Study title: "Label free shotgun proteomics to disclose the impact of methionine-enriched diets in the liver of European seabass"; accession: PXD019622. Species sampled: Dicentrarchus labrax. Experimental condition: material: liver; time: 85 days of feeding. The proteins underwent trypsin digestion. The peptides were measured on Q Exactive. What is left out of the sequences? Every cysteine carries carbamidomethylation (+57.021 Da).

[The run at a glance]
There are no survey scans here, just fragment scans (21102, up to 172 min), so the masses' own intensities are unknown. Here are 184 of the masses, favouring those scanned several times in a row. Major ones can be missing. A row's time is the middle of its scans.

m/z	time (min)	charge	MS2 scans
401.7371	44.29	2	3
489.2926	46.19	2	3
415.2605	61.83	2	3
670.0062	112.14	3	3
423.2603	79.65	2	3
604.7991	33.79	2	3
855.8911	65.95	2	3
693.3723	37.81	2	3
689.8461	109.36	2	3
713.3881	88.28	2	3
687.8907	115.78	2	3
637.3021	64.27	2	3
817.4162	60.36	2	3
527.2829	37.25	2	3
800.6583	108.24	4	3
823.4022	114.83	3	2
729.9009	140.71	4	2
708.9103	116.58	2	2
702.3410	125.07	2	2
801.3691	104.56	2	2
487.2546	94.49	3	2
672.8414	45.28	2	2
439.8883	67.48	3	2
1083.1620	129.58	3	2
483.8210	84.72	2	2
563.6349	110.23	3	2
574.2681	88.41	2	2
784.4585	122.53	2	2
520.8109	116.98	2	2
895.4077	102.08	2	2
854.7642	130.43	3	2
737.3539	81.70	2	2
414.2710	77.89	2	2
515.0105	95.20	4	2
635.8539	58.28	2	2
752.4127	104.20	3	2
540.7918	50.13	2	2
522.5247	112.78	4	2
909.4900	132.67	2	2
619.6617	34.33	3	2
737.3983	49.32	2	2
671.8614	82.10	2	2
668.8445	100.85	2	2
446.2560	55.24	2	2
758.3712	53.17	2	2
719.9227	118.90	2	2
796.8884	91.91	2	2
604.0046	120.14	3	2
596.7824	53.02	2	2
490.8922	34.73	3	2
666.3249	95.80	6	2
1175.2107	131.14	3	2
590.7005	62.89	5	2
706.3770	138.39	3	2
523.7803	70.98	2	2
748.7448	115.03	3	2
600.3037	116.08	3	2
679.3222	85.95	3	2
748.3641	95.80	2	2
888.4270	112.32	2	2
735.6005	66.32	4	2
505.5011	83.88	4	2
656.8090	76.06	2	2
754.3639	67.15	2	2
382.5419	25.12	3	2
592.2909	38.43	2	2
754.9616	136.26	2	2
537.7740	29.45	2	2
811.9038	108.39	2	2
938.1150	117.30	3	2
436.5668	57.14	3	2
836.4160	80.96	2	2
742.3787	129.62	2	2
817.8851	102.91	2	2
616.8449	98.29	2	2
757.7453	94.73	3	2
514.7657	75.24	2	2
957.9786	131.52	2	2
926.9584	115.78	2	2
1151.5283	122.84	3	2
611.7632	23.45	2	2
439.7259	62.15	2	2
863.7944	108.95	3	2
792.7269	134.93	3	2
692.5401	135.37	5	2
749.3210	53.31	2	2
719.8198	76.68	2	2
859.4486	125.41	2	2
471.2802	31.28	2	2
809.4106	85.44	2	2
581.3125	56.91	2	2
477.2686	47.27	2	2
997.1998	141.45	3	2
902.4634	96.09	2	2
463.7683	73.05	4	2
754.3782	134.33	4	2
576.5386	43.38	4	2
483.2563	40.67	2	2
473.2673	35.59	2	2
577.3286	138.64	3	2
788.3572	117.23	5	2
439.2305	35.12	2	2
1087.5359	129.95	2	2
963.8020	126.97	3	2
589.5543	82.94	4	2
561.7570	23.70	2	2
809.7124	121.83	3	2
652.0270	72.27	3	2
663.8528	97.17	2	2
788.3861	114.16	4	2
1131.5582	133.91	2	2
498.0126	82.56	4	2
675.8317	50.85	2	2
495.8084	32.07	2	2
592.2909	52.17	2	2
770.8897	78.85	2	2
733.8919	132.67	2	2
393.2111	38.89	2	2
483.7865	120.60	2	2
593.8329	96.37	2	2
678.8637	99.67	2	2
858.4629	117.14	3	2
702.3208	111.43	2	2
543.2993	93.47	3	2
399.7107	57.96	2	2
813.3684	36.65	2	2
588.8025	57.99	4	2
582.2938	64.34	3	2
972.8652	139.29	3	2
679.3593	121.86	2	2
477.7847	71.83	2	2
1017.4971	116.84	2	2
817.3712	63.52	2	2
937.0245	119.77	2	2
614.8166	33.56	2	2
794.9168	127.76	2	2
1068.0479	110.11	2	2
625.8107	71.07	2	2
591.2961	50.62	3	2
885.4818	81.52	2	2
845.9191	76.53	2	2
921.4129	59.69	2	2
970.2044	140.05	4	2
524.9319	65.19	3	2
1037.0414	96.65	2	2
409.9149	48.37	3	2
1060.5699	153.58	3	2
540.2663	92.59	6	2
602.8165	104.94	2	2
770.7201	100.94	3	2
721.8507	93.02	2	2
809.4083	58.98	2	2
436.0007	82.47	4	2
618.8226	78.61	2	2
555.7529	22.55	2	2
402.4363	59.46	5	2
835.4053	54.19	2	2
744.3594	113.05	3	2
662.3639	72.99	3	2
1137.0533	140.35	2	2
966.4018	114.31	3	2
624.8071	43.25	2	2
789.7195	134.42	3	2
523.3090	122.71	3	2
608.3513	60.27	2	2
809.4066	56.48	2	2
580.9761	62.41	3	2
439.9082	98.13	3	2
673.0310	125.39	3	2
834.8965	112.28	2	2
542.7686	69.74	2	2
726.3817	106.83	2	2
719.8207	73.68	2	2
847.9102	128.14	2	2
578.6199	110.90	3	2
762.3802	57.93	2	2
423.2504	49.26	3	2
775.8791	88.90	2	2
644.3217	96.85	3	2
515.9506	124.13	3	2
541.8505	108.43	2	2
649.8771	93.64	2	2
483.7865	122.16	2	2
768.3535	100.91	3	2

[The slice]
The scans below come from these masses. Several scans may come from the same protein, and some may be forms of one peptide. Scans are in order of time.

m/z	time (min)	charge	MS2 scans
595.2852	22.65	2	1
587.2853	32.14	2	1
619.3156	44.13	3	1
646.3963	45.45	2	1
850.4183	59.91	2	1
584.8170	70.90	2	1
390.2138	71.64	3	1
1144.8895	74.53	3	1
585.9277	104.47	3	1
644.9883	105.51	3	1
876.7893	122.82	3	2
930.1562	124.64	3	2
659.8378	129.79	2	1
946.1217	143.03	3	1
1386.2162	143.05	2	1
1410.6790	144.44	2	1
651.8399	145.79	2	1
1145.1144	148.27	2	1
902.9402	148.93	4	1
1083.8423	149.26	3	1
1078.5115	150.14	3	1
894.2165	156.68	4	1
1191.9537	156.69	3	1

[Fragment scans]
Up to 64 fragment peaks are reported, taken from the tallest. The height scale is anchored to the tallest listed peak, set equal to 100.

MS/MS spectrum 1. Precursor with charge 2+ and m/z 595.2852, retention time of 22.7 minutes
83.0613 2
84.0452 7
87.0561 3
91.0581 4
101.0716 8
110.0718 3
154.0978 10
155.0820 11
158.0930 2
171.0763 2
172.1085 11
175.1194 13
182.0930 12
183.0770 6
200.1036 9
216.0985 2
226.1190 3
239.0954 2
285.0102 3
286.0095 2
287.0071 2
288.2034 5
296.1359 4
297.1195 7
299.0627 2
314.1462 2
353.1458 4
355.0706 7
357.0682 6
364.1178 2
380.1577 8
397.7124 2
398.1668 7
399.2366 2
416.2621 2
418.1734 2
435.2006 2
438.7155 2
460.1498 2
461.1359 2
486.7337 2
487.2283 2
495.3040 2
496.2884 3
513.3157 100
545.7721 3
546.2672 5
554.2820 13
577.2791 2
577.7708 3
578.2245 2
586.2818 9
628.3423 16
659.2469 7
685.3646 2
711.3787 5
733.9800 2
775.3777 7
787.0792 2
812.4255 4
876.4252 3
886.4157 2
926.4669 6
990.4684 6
First choice: QANTM[+15.9949]DPQLR (high, 99%)
Protein: Fatty acid synthase (A0A8C4H7N3)
Labelled peaks: y1 175.1194, y2 288.2034, y3 416.2621, y4 513.3157, y5 628.3423, y6 775.3777, y7 876.4252, y7^2+ 438.7155, y8 990.4684, b2 200.1036, b3 314.1462, y1-NH3 158.0930, y3-NH3 399.2366, y4-H2O 495.3040, y4-NH3 496.2884, y6-CH4SO 711.3787, y7-CH4SO 812.4255, y8-CH4SO 926.4669, y8-H2O^2+ 486.7337, y8-NH3^2+ 487.2283, b2-H2O 182.0930, b2-NH3 183.0770, b3-H2O 296.1359, b3-NH3 297.1195, b4-NH3 398.1668, b6-H2O 659.2469, a1 101.0716, a2 172.1085, precursor-H2O^2+ 586.2818, internal-NT 216.0985, internal-PQ 226.1190, internal-TM[+15.9949]D 364.1178, Imm-Q-NH3 84.0452, Imm-N 87.0561

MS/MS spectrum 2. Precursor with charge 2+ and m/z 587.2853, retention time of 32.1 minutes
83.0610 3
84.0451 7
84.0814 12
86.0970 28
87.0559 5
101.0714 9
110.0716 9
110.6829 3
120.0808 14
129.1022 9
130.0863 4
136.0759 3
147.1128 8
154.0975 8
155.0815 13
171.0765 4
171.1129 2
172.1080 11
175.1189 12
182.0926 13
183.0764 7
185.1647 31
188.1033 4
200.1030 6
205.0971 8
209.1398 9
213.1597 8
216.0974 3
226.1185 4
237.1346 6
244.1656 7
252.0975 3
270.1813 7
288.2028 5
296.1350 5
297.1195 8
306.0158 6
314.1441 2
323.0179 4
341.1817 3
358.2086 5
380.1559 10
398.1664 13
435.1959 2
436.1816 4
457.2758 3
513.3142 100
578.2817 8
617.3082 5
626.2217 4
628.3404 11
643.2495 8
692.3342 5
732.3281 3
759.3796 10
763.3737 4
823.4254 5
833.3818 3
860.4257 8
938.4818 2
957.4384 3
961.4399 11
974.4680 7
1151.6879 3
Relative to scan 1, the neutral mass is about 16.00 Da lighter. Shared peaks include scan 1's b2, b3, y1, y2, y4 and y5. Shifted by that mass: that scan's y6 to 759.3796, y7 to 860.4257, y8 to 974.4680.
First choice: QANTMDPQLR (high, 99%)
Protein: Fatty acid synthase (A0A8C4H7N3)
Labelled peaks: y1 175.1189, y2 288.2028, y4 513.3142, y5 628.3404, y6 759.3796, y7 860.4257, y8 974.4680, b2 200.1030, b3 314.1441, y8-NH3 957.4384, b2-H2O 182.0926, b2-NH3 183.0764, b3-H2O 296.1350, b3-NH3 297.1195, b4-NH3 398.1664, b6-H2O 643.2495, a1 101.0714, a2 172.1080, precursor-H2O^2+ 578.2817, internal-NT-CO 188.1033, internal-NT 216.0974, internal-PQ 226.1185, Imm-Q-NH3 84.0451, Imm-L/I 86.0970, Imm-N 87.0559

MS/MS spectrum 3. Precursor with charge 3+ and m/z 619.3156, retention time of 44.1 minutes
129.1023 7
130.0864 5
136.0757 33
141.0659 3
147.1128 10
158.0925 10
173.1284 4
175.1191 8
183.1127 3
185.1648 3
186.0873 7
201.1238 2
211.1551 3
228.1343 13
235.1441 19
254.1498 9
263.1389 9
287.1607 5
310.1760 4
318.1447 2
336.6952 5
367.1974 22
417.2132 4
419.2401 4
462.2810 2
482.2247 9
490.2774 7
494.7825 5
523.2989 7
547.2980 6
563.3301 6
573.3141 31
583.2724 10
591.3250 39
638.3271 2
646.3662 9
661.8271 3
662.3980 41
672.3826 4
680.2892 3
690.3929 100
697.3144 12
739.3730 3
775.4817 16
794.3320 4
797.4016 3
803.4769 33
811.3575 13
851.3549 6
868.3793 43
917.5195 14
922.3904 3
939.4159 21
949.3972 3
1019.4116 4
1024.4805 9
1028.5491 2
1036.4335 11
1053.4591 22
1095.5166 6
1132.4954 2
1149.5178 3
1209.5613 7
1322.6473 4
First choice: RVYATVLNAGNNTDGYK (high, 99%)
Protein: Fatty acid synthase (A0A8C4H7N3)
Labelled peaks: y1 147.1128, y2 310.1760, y3 367.1974, y4 482.2247, y5 583.2724, y6 697.3144, y7 811.3575, y8 868.3793, y9 939.4159, y10 1053.4591, b3 419.2401, b4 490.2774, b5 591.3250, b6 690.3929, b7 803.4769, b8 917.5195, b9^2+ 494.7825, y1-H2O 129.1023, y1-NH3 130.0864, y6-NH3 680.2892, y7-NH3 794.3320, y8-NH3 851.3549, y9-NH3 922.3904, y10-NH3 1036.4335, y11-NH3 1149.5178, b5-H2O 573.3141, b5-H2O^2+ 287.1607, b6-H2O 672.3826, b6-H2O^2+ 336.6952, b10-NH3 1028.5491, a4 462.2810, a5 563.3301, a6 662.3980, a7 775.4817, internal-NA-CO 158.0925, internal-TV-CO 173.1284, internal-TV-H2O 183.1127, internal-NA 186.0873, internal-TV 201.1238, internal-LN 228.1343, internal-VY-CO 235.1441, internal-VY 263.1389, Imm-Y 136.0757

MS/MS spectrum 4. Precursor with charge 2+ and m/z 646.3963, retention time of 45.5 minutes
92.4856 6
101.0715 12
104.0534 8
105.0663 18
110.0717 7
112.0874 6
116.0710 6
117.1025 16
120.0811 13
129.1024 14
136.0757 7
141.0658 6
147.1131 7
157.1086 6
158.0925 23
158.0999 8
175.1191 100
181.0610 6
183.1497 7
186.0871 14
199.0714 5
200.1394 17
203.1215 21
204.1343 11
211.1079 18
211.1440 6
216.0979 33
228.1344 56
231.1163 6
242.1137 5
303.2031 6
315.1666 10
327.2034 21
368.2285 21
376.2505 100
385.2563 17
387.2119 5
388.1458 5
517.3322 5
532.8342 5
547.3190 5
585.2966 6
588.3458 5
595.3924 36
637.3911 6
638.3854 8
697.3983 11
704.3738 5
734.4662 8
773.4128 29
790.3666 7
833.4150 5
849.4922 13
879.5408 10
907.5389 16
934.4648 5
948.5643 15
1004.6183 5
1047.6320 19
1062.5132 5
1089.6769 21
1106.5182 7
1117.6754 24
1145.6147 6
First choice: VQVVDRPIPIR (high, 99%)
Protein: Fatty acid synthase (A0A8C4H7N3)
Labelled peaks: y1 175.1191, y3 385.2563, y5 595.3924, y6^2+ 376.2505, y9^2+ 532.8342, b2 228.1344, b3 327.2034, b6 697.3983, b8 907.5389, b10 1117.6754, y1-H2O 157.1086, y1-NH3 158.0925, y3-NH3 368.2285, y6-NH3 734.4662, y7-NH3 849.4922, y8-NH3 948.5643, y9-NH3 1047.6320, y10-NH3^2+ 588.3458, b2-NH3 211.1079, a2 200.1394, a8 879.5408, a10 1089.6769, precursor-H2O^2+ 637.3911, internal-PI-CO 183.1497, internal-PI 211.1440, Imm-Q 101.0715, Imm-R-NH3 112.0874

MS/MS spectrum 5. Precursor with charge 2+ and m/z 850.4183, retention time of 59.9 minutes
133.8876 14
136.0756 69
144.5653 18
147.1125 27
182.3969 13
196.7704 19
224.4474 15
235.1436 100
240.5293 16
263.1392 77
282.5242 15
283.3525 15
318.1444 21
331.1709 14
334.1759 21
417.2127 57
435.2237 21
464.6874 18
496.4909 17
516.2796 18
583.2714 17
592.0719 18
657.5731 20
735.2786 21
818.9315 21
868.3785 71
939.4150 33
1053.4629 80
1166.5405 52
Compared with scan 3, the neutral mass is about 156.10 Da lighter. Recurring here: that scan's y1, y5, y8, y9 and y10. Moved by the same mass: scan 3's b3 to 263.1392 (b2 here), b4 to 334.1759 (b3 here), b5 to 435.2237 (b4 here).
First choice: VYATVLNAGNNTDGYK (high, 99%)
Protein: Fatty acid synthase (A0A8C4H7N3)
Labelled peaks: y1 147.1125, y5 583.2714, y8 868.3785, y9 939.4150, y10 1053.4629, y11 1166.5405, b2 263.1392, b3 334.1759, b4 435.2237, b4-H2O 417.2127, b5-H2O 516.2796, a2 235.1436, Imm-Y 136.0756

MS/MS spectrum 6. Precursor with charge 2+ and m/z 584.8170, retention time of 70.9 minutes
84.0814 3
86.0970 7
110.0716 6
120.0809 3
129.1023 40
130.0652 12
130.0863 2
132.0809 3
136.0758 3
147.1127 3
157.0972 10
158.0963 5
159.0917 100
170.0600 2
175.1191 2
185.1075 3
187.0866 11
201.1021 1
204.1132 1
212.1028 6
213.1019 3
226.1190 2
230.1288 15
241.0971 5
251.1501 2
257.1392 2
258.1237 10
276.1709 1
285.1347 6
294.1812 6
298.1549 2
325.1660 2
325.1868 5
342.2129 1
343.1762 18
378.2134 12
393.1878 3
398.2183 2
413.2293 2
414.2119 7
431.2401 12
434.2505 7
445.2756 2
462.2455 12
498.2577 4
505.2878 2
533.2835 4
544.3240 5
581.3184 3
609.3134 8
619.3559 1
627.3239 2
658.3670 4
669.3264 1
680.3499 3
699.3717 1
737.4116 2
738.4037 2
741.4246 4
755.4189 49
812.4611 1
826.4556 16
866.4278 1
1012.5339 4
First choice: GVWAPNLHFK (high, 99%)
Protein: Fatty acid synthase (A0A8C4H7N3)
Labelled peaks: y1 147.1127, y2 294.1812, y3 431.2401, y4 544.3240, y5 658.3670, y6 755.4189, y6^2+ 378.2134, y7 826.4556, y8 1012.5339, b2 157.0972, b3 343.1762, b4 414.2119, y1-NH3 130.0863, y2-H2O 276.1709, y3-H2O 413.2293, y8-NH3^2+ 498.2577, b3-H2O 325.1660, a2 129.1023, internal-PN 212.1028, internal-WA-CO 230.1288, internal-LH 251.1501, internal-HF-CO 257.1392, internal-WA 258.1237, internal-HF 285.1347, internal-PNL 325.1868, internal-LHF 398.2183, internal-PNLH 462.2455, internal-PNLHF 609.3134, Imm-K-NH3 84.0814, Imm-L/I 86.0970, Imm-H 110.0716, Imm-F 120.0809, Imm-W 159.0917

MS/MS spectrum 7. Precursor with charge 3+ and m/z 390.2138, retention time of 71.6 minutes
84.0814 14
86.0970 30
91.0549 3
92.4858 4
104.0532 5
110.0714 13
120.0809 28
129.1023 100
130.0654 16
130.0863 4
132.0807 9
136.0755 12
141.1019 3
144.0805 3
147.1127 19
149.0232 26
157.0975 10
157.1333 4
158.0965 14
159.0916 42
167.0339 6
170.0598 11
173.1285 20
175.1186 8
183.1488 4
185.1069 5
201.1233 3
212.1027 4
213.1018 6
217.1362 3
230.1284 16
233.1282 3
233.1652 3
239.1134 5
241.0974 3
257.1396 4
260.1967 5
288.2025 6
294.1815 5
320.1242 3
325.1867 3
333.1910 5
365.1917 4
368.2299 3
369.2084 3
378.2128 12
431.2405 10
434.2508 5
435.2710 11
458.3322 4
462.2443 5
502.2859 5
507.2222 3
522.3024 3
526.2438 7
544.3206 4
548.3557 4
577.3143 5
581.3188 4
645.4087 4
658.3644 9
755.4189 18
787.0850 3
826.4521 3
Same neutral mass as scan 6, at another charge. Shared peaks include scan 6's y1, y2, y3, y4, y5, y6, y6^2+ and y7.
First choice: GVWAPNLHFK (high, 99%)
Protein: Fatty acid synthase (A0A8C4H7N3)
Labelled peaks: y1 147.1127, y2 294.1815, y3 431.2405, y4 544.3206, y5 658.3644, y6 755.4189, y6^2+ 378.2128, y7 826.4521, b2 157.0975, y1-NH3 130.0863, a2 129.1023, internal-PN 212.1027, internal-PNL 325.1867, internal-NLH 365.1917, internal-PNLH 462.2443, Imm-K-NH3 84.0814, Imm-L/I 86.0970, Imm-H 110.0714, Imm-F 120.0809, Imm-W 159.0916

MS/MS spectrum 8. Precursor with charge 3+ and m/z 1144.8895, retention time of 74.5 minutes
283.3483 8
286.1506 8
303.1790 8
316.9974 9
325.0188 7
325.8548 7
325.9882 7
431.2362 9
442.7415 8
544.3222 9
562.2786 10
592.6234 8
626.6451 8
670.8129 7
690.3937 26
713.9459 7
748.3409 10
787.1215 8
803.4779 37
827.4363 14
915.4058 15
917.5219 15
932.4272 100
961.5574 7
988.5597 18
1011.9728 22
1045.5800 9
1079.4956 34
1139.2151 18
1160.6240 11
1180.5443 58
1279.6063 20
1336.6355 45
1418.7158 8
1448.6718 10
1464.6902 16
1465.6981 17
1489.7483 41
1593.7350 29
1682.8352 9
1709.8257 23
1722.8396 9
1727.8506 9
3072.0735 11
First choice: RVYATVLNAGNNTDGYKEQGVTFPSGEMQQR isolated at M+2 (high, 99%)
Protein: Fatty acid synthase (A0A8C4H7N3)
Labelled peaks: y2 303.1790, y3 431.2362, y4 562.2786, y6 748.3409, y8 932.4272, y9 1079.4956, y10 1180.5443, y11 1279.6063, y12 1336.6355, y13 1464.6902, y14 1593.7350, b6 690.3937, b7 803.4779, b8 917.5219, b9 988.5597, b10 1045.5800, b14 1489.7483, b16 1709.8257, y2-NH3 286.1506, y8-NH3 915.4058, y13 13C 1465.6981

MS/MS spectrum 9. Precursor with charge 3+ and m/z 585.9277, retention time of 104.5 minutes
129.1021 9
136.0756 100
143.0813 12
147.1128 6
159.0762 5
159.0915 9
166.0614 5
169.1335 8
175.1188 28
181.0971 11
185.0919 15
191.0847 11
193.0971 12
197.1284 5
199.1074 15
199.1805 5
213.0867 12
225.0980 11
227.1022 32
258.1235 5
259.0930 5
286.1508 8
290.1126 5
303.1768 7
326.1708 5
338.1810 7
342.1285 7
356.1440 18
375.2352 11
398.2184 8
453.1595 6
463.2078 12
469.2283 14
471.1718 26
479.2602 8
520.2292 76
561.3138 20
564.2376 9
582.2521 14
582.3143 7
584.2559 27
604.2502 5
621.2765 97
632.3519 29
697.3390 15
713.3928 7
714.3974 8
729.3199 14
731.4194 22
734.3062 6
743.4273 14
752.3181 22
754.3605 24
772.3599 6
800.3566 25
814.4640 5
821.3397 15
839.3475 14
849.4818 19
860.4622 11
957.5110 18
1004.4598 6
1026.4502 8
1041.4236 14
First choice: DPEELLGYSMTGCQR (high, 99%)
Protein: Fatty acid synthase (A0A8C4H7N3)
Labelled peaks: y1 175.1188, y2 303.1768, y3 463.2078, y4 520.2292, y5 621.2765, y6 752.3181, y7 839.3475, b2 213.0867, b3 342.1285, b4 471.1718, b5 584.2559, b6 697.3390, b7 754.3605, b9 1004.4598, y2-NH3 286.1508, y5-NH3 604.2502, y6-H2O 734.3062, y7-H2O 821.3397, y9-H2O 1041.4236, b4-H2O 453.1595, a2 185.0919, internal-TG 159.0762, internal-PE-CO 199.1074, internal-PE 227.1022, internal-EE 259.0930, internal-PEE 356.1440, internal-PEEL 469.2283, internal-PEELL 582.3143, Imm-Y 136.0756
Looks chimeric with: SHIEDFAPEVAWVTR, 3+, precursor 586.29. Ions: b2 225.0980, b3 338.1810, y3 375.2352, y4 561.3138, b5 582.2521, y5 632.3519, b6 729.3199, y6 731.4194, b7 800.3566, y7 860.4622, y8 957.5110, b9 1026.4502

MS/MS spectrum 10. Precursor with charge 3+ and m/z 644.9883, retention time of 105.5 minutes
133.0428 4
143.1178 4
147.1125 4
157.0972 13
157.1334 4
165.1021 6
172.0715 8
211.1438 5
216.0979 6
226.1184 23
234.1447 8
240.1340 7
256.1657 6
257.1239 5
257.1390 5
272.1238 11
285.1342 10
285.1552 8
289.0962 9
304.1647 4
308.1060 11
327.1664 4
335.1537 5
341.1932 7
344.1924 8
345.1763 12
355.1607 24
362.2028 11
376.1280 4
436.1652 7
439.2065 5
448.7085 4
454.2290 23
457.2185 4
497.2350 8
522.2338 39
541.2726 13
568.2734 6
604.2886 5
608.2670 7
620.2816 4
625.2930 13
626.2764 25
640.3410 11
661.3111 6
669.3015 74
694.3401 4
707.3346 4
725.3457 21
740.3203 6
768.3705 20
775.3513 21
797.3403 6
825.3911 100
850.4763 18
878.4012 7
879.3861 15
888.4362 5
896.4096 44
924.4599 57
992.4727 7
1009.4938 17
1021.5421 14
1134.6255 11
First choice: VGDPQEVNGIVGVFCQSK (high, 99%)
Protein: Fatty acid synthase (A0A8C4H7N3)
Labelled peaks: y1 147.1125, y2 234.1447, y3 362.2028, y4 522.2338, y5 669.3015, y5^2+ 335.1537, y6 768.3705, y7 825.3911, y8 924.4599, b2 157.0972, b3 272.1238, b5 497.2350, b6 626.2764, b7 725.3457, b9 896.4096, b10 1009.4938, y3-H2O 344.1924, y3-NH3 345.1763, b6-H2O 608.2670, b7-H2O 707.3346, b9-H2O 878.4012, b9-NH3 879.3861, b10-NH3 992.4727, internal-NG 172.0715, internal-QS 216.0979, internal-PQ 226.1184, internal-VGV 256.1657, internal-NGI 285.1552, internal-CQ 289.0962, internal-GVF 304.1647, internal-FC 308.1060, internal-PQE 355.1607, internal-CQS 376.1280, internal-FCQ 436.1652, internal-PQEV 454.2290, internal-PQEVN 568.2734, internal-PQEVNG 625.2930, Imm-C(cam) 133.0428
Looks chimeric with: HFATFGNLSTNAAILGNPLVAEHGK, 4+, precursor 645.59. Ions: b2 285.1342, y3 341.1932, b4 457.2185, y5 541.2726, b5 604.2886, y6 640.3410, b6 661.3111, b7 775.3513, y8 850.4763, b8 888.4362, y10 1021.5421, y11 1134.6255

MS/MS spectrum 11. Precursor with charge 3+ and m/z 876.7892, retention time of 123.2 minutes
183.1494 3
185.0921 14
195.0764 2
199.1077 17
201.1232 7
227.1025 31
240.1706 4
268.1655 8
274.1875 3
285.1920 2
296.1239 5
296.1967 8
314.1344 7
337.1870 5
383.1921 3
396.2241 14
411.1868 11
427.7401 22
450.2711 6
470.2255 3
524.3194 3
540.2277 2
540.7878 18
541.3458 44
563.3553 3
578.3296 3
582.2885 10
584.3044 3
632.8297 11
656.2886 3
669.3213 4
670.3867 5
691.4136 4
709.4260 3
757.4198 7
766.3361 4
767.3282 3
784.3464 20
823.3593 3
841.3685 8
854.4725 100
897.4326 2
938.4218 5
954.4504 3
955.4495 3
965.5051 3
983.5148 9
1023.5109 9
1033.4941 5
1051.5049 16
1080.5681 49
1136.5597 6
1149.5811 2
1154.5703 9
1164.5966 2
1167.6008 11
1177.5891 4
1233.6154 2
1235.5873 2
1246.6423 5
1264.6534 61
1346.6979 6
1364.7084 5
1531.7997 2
First choice: LSIPGLQGESDGPLPSPEPSEPGLVR (high, 99%)
Protein: a variant or close relative of Fatty acid synthase (A0A8C4H7N3)
Labelled peaks: y2 274.1875, y5 541.3458, y6 670.3867, y7 757.4198, y8 854.4725, y8^2+ 427.7401, y9 983.5148, y10 1080.5681, y10^2+ 540.7878, y11 1167.6008, y11^2+ 584.3044, y12 1264.6534, y12^2+ 632.8297, y15 1531.7997, b2 201.1232, b7 709.4260, b12 1154.5703, b14 1364.7084, y5-NH3 524.3194, y11-H2O 1149.5811, y12-H2O 1246.6423, b3-H2O 296.1967, b5-H2O 450.2711, b6-H2O 563.3553, b7-H2O 691.4136, b12-H2O 1136.5597, b13-H2O 1233.6154, b14-H2O 1346.6979, internal-PS 185.0921, internal-PE-CO 199.1077, internal-PE 227.1025, internal-IPG 268.1655, internal-SPE-H2O 296.1239, internal-SPE 314.1344, internal-DGPL 383.1921, internal-PGLQ 396.2241, internal-PSPE 411.1868, internal-PEPSE 540.2277, internal-PGLQGE 582.2885

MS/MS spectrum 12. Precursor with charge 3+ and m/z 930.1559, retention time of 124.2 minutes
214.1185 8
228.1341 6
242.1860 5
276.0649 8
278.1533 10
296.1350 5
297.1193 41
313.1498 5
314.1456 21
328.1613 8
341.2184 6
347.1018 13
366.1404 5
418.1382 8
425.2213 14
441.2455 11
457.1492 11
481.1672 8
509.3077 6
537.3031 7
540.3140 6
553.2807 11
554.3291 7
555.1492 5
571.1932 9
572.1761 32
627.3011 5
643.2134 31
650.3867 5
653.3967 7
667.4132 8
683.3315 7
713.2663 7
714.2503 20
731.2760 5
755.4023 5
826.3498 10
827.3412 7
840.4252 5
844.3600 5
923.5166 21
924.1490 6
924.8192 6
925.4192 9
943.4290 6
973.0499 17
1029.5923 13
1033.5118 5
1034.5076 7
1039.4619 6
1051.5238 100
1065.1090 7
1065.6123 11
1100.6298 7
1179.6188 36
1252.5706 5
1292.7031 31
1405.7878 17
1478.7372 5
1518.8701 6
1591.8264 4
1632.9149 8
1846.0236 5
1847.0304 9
First choice: QGQCDAALVGGVNLLLKPNTSVQFMK (high, 99%)
Protein: Fatty acid synthase (A0A8C4H7N3)
Labelled peaks: y2 278.1533, y3 425.2213, y4 553.2807, y7 840.4252, y9 1051.5238, y10 1179.6188, y11 1292.7031, y12 1405.7878, y13 1518.8701, y14 1632.9149, y17 1846.0236, y17^2+ 923.5166, y18^2+ 973.0499, y19^2+ 1029.5923, y20^2+ 1065.1090, y21^2+ 1100.6298, b3 314.1456, b7 731.2760, b8 844.3600, b9 943.4290, y9-H2O 1033.5118, b3-H2O 296.1350, b3-NH3 297.1193, b4-NH3 457.1492, b5-H2O 571.1932, b5-NH3 572.1761, b6-NH3 643.2134, b7-H2O 713.2663, b7-NH3 714.2503, b8-H2O 826.3498, b8-NH3 827.3412, b9-H2O 925.4192, b11-H2O 1039.4619, b13-H2O 1252.5706, b15-H2O 1478.7372, b16-H2O 1591.8264, precursor-H2O^3+ 924.1490, internal-VN 214.1185, internal-NL 228.1341, internal-LK 242.1860, internal-CD 276.0649, internal-PNT 313.1498, internal-GGVN 328.1613, internal-NLL 341.2184, internal-CDA 347.1018, internal-CDAA 418.1382, internal-KPNT 441.2455, y20^2+ 13C 1065.6123, y17 13C 1847.0304

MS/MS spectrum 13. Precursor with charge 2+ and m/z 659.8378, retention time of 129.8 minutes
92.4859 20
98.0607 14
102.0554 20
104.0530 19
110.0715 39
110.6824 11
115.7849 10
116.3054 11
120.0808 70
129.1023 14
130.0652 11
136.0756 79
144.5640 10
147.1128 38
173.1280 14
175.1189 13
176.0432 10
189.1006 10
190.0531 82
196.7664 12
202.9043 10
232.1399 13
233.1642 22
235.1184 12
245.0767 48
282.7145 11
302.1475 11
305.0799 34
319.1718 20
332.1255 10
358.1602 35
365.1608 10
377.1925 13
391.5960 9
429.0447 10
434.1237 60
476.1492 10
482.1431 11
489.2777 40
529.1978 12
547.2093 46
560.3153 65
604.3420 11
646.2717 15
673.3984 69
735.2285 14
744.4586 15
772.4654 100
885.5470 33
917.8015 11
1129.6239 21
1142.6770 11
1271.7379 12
First choice: [+42.0106]-M[+15.9949]DEIVIAGISGR (high, 99%)
Protein: Fatty acid synthase (A0A8C4H7N3)
Labelled peaks: y1 175.1189, y2 232.1399, y3 319.1718, y5 489.2777, y6 560.3153, y7 673.3984, y8 772.4654, y9 885.5470, y11 1129.6239, b1 190.0531, b2 305.0799, b3 434.1237, b4 547.2093, b5 646.2717, y3-NH3 302.1475, b4-H2O 529.1978, internal-DE 245.0767, internal-DEI 358.1602, Imm-E 102.0554, Imm-M 104.0530

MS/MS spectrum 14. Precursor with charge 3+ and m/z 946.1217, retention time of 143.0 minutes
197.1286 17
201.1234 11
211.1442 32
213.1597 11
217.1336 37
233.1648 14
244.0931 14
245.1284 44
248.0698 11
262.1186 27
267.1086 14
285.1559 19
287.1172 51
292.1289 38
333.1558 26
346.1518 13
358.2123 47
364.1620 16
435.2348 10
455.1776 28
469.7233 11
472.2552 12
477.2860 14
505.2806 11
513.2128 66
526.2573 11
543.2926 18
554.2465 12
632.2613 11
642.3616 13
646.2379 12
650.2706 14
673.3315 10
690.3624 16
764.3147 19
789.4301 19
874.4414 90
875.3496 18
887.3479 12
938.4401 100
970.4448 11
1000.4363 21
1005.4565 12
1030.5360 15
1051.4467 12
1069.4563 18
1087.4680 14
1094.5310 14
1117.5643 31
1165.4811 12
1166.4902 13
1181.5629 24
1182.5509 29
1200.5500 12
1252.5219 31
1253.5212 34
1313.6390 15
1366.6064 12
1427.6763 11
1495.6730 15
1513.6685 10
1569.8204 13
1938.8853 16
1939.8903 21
First choice: EHAADESFLSLLNEVSGVPTASM[+15.9949]PYR (fairly high, 90%)
Protein: Fatty acid synthase (A0A8C4H7N3)
Labelled peaks: y3 435.2348, y8 938.4401, y8^2+ 469.7233, y10 1094.5310, y11 1181.5629, b2 267.1086, b8 887.3479, b9 1000.4363, b10 1087.4680, b11 1200.5500, b12 1313.6390, b13 1427.6763, y8-CH4SO 874.4414, y10-CH4SO 1030.5360, y11-CH4SO 1117.5643, b10-H2O 1069.4563, b11-H2O 1182.5509

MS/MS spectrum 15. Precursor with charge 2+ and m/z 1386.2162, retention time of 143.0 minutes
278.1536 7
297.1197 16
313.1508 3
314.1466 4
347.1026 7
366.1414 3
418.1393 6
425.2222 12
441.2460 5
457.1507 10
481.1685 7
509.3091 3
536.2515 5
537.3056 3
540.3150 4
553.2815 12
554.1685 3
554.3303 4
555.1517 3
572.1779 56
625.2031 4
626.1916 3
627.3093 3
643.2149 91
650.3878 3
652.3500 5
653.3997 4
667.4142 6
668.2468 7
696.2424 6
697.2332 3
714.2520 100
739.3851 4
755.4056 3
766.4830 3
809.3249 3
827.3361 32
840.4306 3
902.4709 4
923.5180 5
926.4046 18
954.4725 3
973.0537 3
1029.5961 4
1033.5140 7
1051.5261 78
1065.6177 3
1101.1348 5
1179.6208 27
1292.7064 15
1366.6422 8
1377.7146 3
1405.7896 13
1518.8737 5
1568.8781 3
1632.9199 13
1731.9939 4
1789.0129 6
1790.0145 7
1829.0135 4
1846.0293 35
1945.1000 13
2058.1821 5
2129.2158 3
Relative to scan 12, this peptide measures about 17.03 Da lighter. Shared peaks include that scan's y11, y12, y13, y14, y17, y17^2+, y18^2+ and y19^2+. Moved by the same mass: scan 12's b3 to 297.1197, b7 to 714.2520, b8 to 827.3361, b9 to 926.4046.
First choice: [-17.0265]-QGQCDAALVGGVNLLLKPNTSVQFMK (high, 99%)
Protein: Fatty acid synthase (A0A8C4H7N3)
Labelled peaks: y2 278.1536, y3 425.2222, y4 553.2815, y5 652.3500, y6 739.3851, y7 840.4306, y8 954.4725, y9 1051.5261, y10 1179.6208, y11 1292.7064, y12 1405.7896, y13 1518.8737, y14 1632.9199, y15 1731.9939, y16 1789.0129, y17 1846.0293, y17^2+ 923.5180, y18 1945.1000, y18^2+ 973.0537, y19 2058.1821, y19^2+ 1029.5961, y20 2129.2158, b3 297.1197, b4 457.1507, b5 572.1779, b6 643.2149, b7 714.2520, b8 827.3361, b9 926.4046, b14 1366.6422, y4-NH3 536.2515, y9-H2O 1033.5140, y17-NH3 1829.0135, b5-H2O 554.1685, b5-NH3 555.1517, b6-H2O 625.2031, b6-NH3 626.1916, b7-H2O 696.2424, b8-H2O 809.3249, precursor-NH3^2+ 1377.7146, internal-PNT 313.1508, internal-CDA 347.1026, internal-CDAA 418.1393, internal-KPNT 441.2460, internal-PNTSVQ 627.3093, y16 13C 1790.0145

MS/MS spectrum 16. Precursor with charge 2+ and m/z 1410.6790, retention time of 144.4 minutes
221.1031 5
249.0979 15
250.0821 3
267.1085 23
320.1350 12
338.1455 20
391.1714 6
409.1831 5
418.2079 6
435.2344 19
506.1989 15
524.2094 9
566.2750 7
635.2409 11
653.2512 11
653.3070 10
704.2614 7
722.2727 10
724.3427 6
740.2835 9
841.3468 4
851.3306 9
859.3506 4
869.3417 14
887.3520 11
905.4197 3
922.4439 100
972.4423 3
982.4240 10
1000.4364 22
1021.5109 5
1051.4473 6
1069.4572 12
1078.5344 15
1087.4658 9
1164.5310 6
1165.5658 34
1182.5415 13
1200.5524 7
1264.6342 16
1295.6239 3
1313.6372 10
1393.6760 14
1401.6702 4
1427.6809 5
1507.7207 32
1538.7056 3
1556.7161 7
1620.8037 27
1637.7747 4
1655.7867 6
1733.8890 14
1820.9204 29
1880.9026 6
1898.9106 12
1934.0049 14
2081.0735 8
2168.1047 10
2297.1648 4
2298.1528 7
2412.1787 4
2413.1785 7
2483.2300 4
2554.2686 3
Compared with scan 14, this peptide measures about 16.00 Da lighter. The peaks in common include that scan's b2, b8, b9, b10, b11, b12, b13 and y3. Moved by the same mass: that scan's y8 to 922.4439, y10 to 1078.5344, y11 to 1165.5658.
First choice: EHAADESFLSLLNEVSGVPTASMPYR (high, 99%)
Protein: Fatty acid synthase (A0A8C4H7N3)
Labelled peaks: y3 435.2344, y4 566.2750, y5 653.3070, y6 724.3427, y8 922.4439, y9 1021.5109, y10 1078.5344, y11 1165.5658, y12 1264.6342, y13 1393.6760, y14 1507.7207, y15 1620.8037, y16 1733.8890, y17 1820.9204, y18 1934.0049, y19 2081.0735, y20 2168.1047, y21 2297.1648, y22 2412.1787, y23 2483.2300, y24 2554.2686, b2 267.1085, b3 338.1455, b4 409.1831, b5 524.2094, b6 653.2512, b7 740.2835, b8 887.3520, b9 1000.4364, b10 1087.4658, b11 1200.5524, b12 1313.6372, b13 1427.6809, b14 1556.7161, b15 1655.7867, b18 1898.9106, y3-NH3 418.2079, y8-NH3 905.4197, b2-H2O 249.0979, b3-H2O 320.1350, b4-H2O 391.1714, b5-H2O 506.1989, b6-H2O 635.2409, b7-H2O 722.2727, b8-H2O 869.3417, b9-H2O 982.4240, b10-H2O 1069.4572, b11-H2O 1182.5415, b12-H2O 1295.6239, b14-H2O 1538.7056, b15-H2O 1637.7747, b18-H2O 1880.9026, a9 972.4423, precursor-H2O^2+ 1401.6702, y21 13C 2298.1528, y22 13C 2413.1785

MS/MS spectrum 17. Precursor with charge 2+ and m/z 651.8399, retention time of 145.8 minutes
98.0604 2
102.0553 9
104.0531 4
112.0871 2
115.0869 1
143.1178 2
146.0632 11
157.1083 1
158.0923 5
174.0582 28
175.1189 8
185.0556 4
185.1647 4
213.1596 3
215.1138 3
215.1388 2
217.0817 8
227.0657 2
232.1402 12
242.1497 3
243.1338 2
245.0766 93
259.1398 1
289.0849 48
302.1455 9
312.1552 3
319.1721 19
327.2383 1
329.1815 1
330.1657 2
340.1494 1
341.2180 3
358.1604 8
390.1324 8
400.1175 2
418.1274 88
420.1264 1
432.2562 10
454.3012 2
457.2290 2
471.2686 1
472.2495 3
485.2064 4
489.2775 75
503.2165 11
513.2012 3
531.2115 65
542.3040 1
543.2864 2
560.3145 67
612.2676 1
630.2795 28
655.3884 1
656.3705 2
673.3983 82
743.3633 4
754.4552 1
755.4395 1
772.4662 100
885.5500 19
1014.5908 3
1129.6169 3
Against scan 13, the neutral mass is about 16.00 Da lighter. Shared peaks include scan 13's y2, y3, y5, y6, y7, y8, y9 and y11. Shifted by that mass: that scan's b1 to 174.0582, b2 to 289.0849, b3 to 418.1274, b4 to 531.2115, b5 to 630.2795.
First choice: [+42.0106]-MDEIVIAGISGR (high, 99%)
Protein: Fatty acid synthase (A0A8C4H7N3)
Labelled peaks: y1 175.1189, y2 232.1402, y3 319.1721, y4 432.2562, y5 489.2775, y6 560.3145, y7 673.3983, y8 772.4662, y9 885.5500, y10 1014.5908, y11 1129.6169, b1 174.0582, b2 289.0849, b3 418.1274, b4 531.2115, b5 630.2795, b6 743.3633, y1-H2O 157.1083, y1-NH3 158.0923, y2-NH3 215.1138, y3-NH3 302.1455, y5-H2O 471.2686, y5-NH3 472.2495, y6-H2O 542.3040, y6-NH3 543.2864, y7-H2O 655.3884, y7-NH3 656.3705, y8-H2O 754.4552, y8-NH3 755.4395, b3-H2O 400.1175, b4-H2O 513.2012, b5-H2O 612.2676, a1 146.0632, a3 390.1324, a4 503.2165, internal-IV-CO 185.1647, internal-IV 213.1596, internal-EI-CO 215.1388, internal-DE-CO 217.0817, internal-DE-H2O 227.0657, internal-IAG 242.1497, internal-EI 243.1338, internal-DE 245.0766, internal-AGIS 329.1815, internal-DEI-H2O 340.1494, internal-VIAG 341.2180, internal-DEI 358.1604, internal-DEIV 457.2290, Imm-E 102.0553, Imm-M 104.0531, Imm-R-NH3 112.0871

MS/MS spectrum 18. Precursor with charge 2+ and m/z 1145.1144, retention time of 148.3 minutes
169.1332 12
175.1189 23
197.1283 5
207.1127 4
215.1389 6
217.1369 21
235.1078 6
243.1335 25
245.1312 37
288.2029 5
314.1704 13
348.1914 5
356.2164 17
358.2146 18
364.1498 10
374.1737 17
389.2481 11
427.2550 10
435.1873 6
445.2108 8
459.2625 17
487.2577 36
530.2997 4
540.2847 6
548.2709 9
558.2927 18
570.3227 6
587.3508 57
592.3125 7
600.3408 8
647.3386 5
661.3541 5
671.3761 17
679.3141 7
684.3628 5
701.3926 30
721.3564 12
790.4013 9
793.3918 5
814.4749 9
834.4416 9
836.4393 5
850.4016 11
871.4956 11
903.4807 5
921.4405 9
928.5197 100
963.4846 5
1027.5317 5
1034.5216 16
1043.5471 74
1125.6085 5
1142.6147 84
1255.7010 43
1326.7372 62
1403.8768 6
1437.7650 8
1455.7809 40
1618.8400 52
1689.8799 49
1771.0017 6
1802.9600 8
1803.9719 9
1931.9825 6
First choice: LMLEIAYEAIVDGGLNPTTLR (high, 99%)
Protein: Fatty acid synthase (A0A8C4H7N3)
Labelled peaks: y1 175.1189, y2 288.2029, y3 389.2481, y5 587.3508, y6 701.3926, y7 814.4749, y8 871.4956, y9 928.5197, y10 1043.5471, y11 1142.6147, y12 1255.7010, y13 1326.7372, y14 1455.7809, y15 1618.8400, y16 1689.8799, y17 1802.9600, b2 245.1312, b3 358.2146, b4 487.2577, b5 600.3408, b6 671.3761, b7 834.4416, b8 963.4846, b9 1034.5216, y5-NH3 570.3227, y6-NH3 684.3628, y14-H2O 1437.7650, y16-H2O^2+ 836.4393, a2 217.1369, a4 459.2625, internal-TL-H2O 197.1283, internal-AY-CO 207.1127, internal-TL 215.1389, internal-AY 235.1078, internal-LE 243.1335, internal-EIA 314.1704, internal-IAY 348.1914, internal-LEI 356.2164, internal-AYE 364.1498, internal-MLE 374.1737, internal-LEIA 427.2550, internal-AYEA 435.1873, y17 13C 1803.9719

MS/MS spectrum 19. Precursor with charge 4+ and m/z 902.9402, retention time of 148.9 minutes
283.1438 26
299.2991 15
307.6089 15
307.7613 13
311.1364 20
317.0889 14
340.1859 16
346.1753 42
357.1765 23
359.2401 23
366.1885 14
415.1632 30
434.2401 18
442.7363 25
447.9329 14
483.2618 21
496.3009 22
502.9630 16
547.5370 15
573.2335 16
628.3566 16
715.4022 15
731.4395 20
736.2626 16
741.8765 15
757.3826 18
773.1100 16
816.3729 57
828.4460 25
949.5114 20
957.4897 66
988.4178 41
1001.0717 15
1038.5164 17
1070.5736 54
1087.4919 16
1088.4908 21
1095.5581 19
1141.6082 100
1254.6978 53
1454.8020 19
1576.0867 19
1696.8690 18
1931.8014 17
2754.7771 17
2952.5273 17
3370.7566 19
First choice: LSYFFDFSGPSTAIDTACSSSLLALENAFHAIR (fairly high, 90%)
Protein: Fatty acid synthase (A0A8C4H7N3)
Labelled peaks: y3 359.2401, y4 496.3009, y7 828.4460, y8 957.4897, y9 1070.5736, y10 1141.6082, y11 1254.6978, y13 1454.8020, y19^2+ 1038.5164, b3-H2O 346.1753, internal-LEN 357.1765, internal-YFFD 573.2335

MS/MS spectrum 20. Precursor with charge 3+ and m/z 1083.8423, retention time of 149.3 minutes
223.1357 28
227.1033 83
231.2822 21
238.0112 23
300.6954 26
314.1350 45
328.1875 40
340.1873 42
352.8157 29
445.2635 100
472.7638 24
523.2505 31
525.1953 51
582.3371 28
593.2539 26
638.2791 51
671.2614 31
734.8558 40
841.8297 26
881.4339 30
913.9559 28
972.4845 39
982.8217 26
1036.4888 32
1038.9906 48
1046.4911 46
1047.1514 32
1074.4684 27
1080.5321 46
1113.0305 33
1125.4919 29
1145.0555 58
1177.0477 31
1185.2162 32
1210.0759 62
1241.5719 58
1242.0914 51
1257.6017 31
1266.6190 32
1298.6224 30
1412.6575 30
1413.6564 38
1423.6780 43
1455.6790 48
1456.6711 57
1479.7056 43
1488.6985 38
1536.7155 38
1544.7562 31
First choice: LPESNNLEEFWENLLNGVDM[+15.9949]VTEDNRR (fairly high, 90%)
Protein: Fatty acid synthase (A0A8C4H7N3)
Labelled peaks: y3 445.2635, y3^2+ 223.1357, y8 1036.4888, y15^2+ 881.4339, y17^2+ 1038.9906, y19^2+ 1177.0477, y20^2+ 1241.5719, y24^2+ 1455.6790, b3 340.1873, y8-CH4SO 972.4845, y19-CH4SO^2+ 1145.0555, y24-CH4SO^2+ 1423.6780, b5-H2O 523.2505, b6-NH3 638.2791, internal-PES 314.1350

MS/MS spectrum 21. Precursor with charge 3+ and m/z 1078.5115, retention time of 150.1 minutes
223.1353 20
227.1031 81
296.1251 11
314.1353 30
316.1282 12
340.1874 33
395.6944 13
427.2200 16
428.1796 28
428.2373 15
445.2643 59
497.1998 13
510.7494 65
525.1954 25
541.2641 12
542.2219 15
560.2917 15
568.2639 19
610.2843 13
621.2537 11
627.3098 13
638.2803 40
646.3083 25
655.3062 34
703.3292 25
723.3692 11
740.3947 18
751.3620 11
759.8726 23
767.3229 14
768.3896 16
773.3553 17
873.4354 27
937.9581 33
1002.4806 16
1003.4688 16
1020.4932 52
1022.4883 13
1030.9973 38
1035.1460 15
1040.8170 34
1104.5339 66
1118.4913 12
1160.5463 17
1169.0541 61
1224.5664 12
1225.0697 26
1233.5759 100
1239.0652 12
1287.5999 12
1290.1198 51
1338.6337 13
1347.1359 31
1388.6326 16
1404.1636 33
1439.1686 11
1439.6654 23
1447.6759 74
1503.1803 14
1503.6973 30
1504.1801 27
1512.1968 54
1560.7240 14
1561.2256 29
Compared with scan 20, this peptide measures about 15.99 Da lighter. Shared peaks include that scan's b3, y3 and y3^2+. Shifted by that mass, divided by the ion's charge: that scan's y8 to 1020.4932, y15^2+ to 873.4354, y17^2+ to 1030.9973, y19^2+ to 1169.0541, y20^2+ to 1233.5759.
First choice: LPESNNLEEFWENLLNGVDMVTEDNRR (high, 99%)
Protein: Fatty acid synthase (A0A8C4H7N3)
Labelled peaks: y3 445.2643, y3^2+ 223.1353, y4 560.2917, y6^2+ 395.6944, y8 1020.4932, y8^2+ 510.7494, y9^2+ 568.2639, y11^2+ 646.3083, y12^2+ 703.3292, y13^2+ 759.8726, y15^2+ 873.4354, y16^2+ 937.9581, y17^2+ 1030.9973, y18^2+ 1104.5339, y19^2+ 1169.0541, y20^2+ 1233.5759, y21^2+ 1290.1198, y22^2+ 1347.1359, y23^2+ 1404.1636, y24^2+ 1447.6759, y25^2+ 1512.1968, y26^2+ 1560.7240, y26^3+ 1040.8170, b3 340.1874, b4 427.2200, b5 541.2641, b6 655.3062, b7 768.3896, y3-NH3 428.2373, y6-NH3 773.3553, y8-H2O 1002.4806, y8-NH3 1003.4688, y9-NH3 1118.4913, y12-NH3 1388.6326, y17-NH3^2+ 1022.4883, y19-NH3^2+ 1160.5463, y20-H2O^2+ 1224.5664, y20-NH3^2+ 1225.0697, y22-NH3^2+ 1338.6337, y24-NH3^2+ 1439.1686, y25-H2O^2+ 1503.1803, y25-NH3^2+ 1503.6973, b6-NH3 638.2803, b7-NH3 751.3620, a6 627.3098, a7 740.3947, internal-PE 227.1031, internal-PES-H2O 296.1251, internal-PES 314.1353, internal-WE 316.1282, internal-PESN 428.1796, internal-PESNN 542.2219, y24-NH3^2+ 13C 1439.6654, y26^2+ 13C 1561.2256

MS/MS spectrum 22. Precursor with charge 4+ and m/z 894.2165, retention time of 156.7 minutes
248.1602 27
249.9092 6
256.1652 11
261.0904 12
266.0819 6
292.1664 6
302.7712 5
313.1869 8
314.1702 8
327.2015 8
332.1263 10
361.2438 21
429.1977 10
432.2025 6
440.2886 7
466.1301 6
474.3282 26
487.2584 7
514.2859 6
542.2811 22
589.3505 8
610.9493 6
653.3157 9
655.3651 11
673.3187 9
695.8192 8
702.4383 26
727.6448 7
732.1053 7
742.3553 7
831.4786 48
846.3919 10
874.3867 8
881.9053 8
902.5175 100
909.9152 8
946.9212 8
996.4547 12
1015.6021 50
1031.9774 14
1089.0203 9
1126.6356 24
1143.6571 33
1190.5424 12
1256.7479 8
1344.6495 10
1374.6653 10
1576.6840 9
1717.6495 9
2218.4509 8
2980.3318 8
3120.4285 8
First choice: LLMEADEATFEDTAHAFVALAAIQIAEIDLLTK (fairly high, 90%)
Protein: Fatty acid synthase (A0A8C4H7N3)
Labelled peaks: y2 248.1602, y3 361.2438, y4 474.3282, y5 589.3505, y6 702.4383, y7 831.4786, y8 902.5175, y9 1015.6021, y10 1143.6571, y11 1256.7479, b4 487.2584, b6 673.3187, b17^2+ 946.9212, b18^2+ 996.4547, b19^2+ 1031.9774, y10-NH3 1126.6356, internal-ALA 256.1652, internal-ME 261.0904, internal-AIQ 313.1869, internal-IAE 314.1702, internal-ALAA 327.2015, internal-MEA 332.1263, internal-AEID 429.1977

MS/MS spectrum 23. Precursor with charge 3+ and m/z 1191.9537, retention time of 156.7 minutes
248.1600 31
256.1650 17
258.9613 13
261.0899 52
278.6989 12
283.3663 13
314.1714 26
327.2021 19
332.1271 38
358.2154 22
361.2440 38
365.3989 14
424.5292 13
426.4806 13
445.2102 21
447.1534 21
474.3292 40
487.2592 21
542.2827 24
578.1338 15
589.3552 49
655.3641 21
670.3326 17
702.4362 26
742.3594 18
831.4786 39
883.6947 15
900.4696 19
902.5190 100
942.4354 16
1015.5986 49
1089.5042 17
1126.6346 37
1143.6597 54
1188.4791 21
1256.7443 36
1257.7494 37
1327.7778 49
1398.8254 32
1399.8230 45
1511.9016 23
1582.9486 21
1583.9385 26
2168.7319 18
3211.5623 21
The same neutral mass as scan 22, at another charge and at about the same time. Recurring here: that scan's y4, y5, y6, y7, y8, y9, y10 and y11.
First choice: LLMEADEATFEDTAHAFVALAAIQIAEIDLLTK (high, 99%)
Protein: Fatty acid synthase (A0A8C4H7N3)
Labelled peaks: y2 248.1600, y3 361.2440, y4 474.3292, y5 589.3552, y6 702.4362, y7 831.4786, y8 902.5190, y9 1015.5986, y10 1143.6597, y11 1256.7443, y12 1327.7778, y13 1398.8254, y14 1511.9016, y15 1582.9486, b3 358.2154, b4 487.2592, y10-NH3 1126.6346, internal-ALA 256.1650, internal-ME 261.0899, internal-IAE 314.1714, internal-ALAA 327.2021, internal-MEA 332.1271, internal-LMEA 445.2102, internal-MEAD 447.1534, y11 13C 1257.7494, y13 13C 1399.8230, y15 13C 1583.9385

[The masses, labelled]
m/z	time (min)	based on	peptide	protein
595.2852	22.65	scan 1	QANTM[+15.9949]DPQLR	Fatty acid synthase (A0A8C4H7N3)
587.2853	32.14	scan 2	QANTMDPQLR	Fatty acid synthase (A0A8C4H7N3)
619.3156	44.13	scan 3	RVYATVLNAGNNTDGYK	Fatty acid synthase (A0A8C4H7N3)
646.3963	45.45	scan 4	VQVVDRPIPIR	Fatty acid synthase (A0A8C4H7N3)
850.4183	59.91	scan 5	VYATVLNAGNNTDGYK	Fatty acid synthase (A0A8C4H7N3)
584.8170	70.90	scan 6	GVWAPNLHFK	Fatty acid synthase (A0A8C4H7N3)
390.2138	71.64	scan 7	GVWAPNLHFK	Fatty acid synthase (A0A8C4H7N3)
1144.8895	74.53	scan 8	RVYATVLNAGNNTDGYKEQGVTFPSGEMQQR isolated at M+2	Fatty acid synthase (A0A8C4H7N3)
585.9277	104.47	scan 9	DPEELLGYSMTGCQR	Fatty acid synthase (A0A8C4H7N3)
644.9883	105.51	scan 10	VGDPQEVNGIVGVFCQSK	Fatty acid synthase (A0A8C4H7N3)
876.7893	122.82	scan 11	LSIPGLQGESDGPLPSPEPSEPGLVR	a variant or close relative of Fatty acid synthase (A0A8C4H7N3)
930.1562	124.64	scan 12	QGQCDAALVGGVNLLLKPNTSVQFMK	Fatty acid synthase (A0A8C4H7N3)
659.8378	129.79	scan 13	[+42.0106]-M[+15.9949]DEIVIAGISGR	Fatty acid synthase (A0A8C4H7N3)
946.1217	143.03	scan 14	EHAADESFLSLLNEVSGVPTASM[+15.9949]PYR	Fatty acid synthase (A0A8C4H7N3)
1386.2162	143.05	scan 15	[-17.0265]-QGQCDAALVGGVNLLLKPNTSVQFMK	Fatty acid synthase (A0A8C4H7N3)
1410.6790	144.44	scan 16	EHAADESFLSLLNEVSGVPTASMPYR	Fatty acid synthase (A0A8C4H7N3)
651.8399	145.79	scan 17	[+42.0106]-MDEIVIAGISGR	Fatty acid synthase (A0A8C4H7N3)
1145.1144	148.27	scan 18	LMLEIAYEAIVDGGLNPTTLR	Fatty acid synthase (A0A8C4H7N3)
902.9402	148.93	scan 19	LSYFFDFSGPSTAIDTACSSSLLALENAFHAIR	Fatty acid synthase (A0A8C4H7N3)
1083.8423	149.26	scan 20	LPESNNLEEFWENLLNGVDM[+15.9949]VTEDNRR	Fatty acid synthase (A0A8C4H7N3)
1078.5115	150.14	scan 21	LPESNNLEEFWENLLNGVDMVTEDNRR	Fatty acid synthase (A0A8C4H7N3)
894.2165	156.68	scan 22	LLMEADEATFEDTAHAFVALAAIQIAEIDLLTK	Fatty acid synthase (A0A8C4H7N3)
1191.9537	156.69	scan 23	LLMEADEATFEDTAHAFVALAAIQIAEIDLLTK	Fatty acid synthase (A0A8C4H7N3)

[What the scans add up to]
- Scans 1, 2, 3, 4, 5, 6, 7, 8, 9, 10, 11, 12, 13, 14, 15, 16, 17, 18, 19, 20, 21, 22 and 23: 16 peptides of Fatty acid synthase (A0A8C4H7N3) or of its close relatives.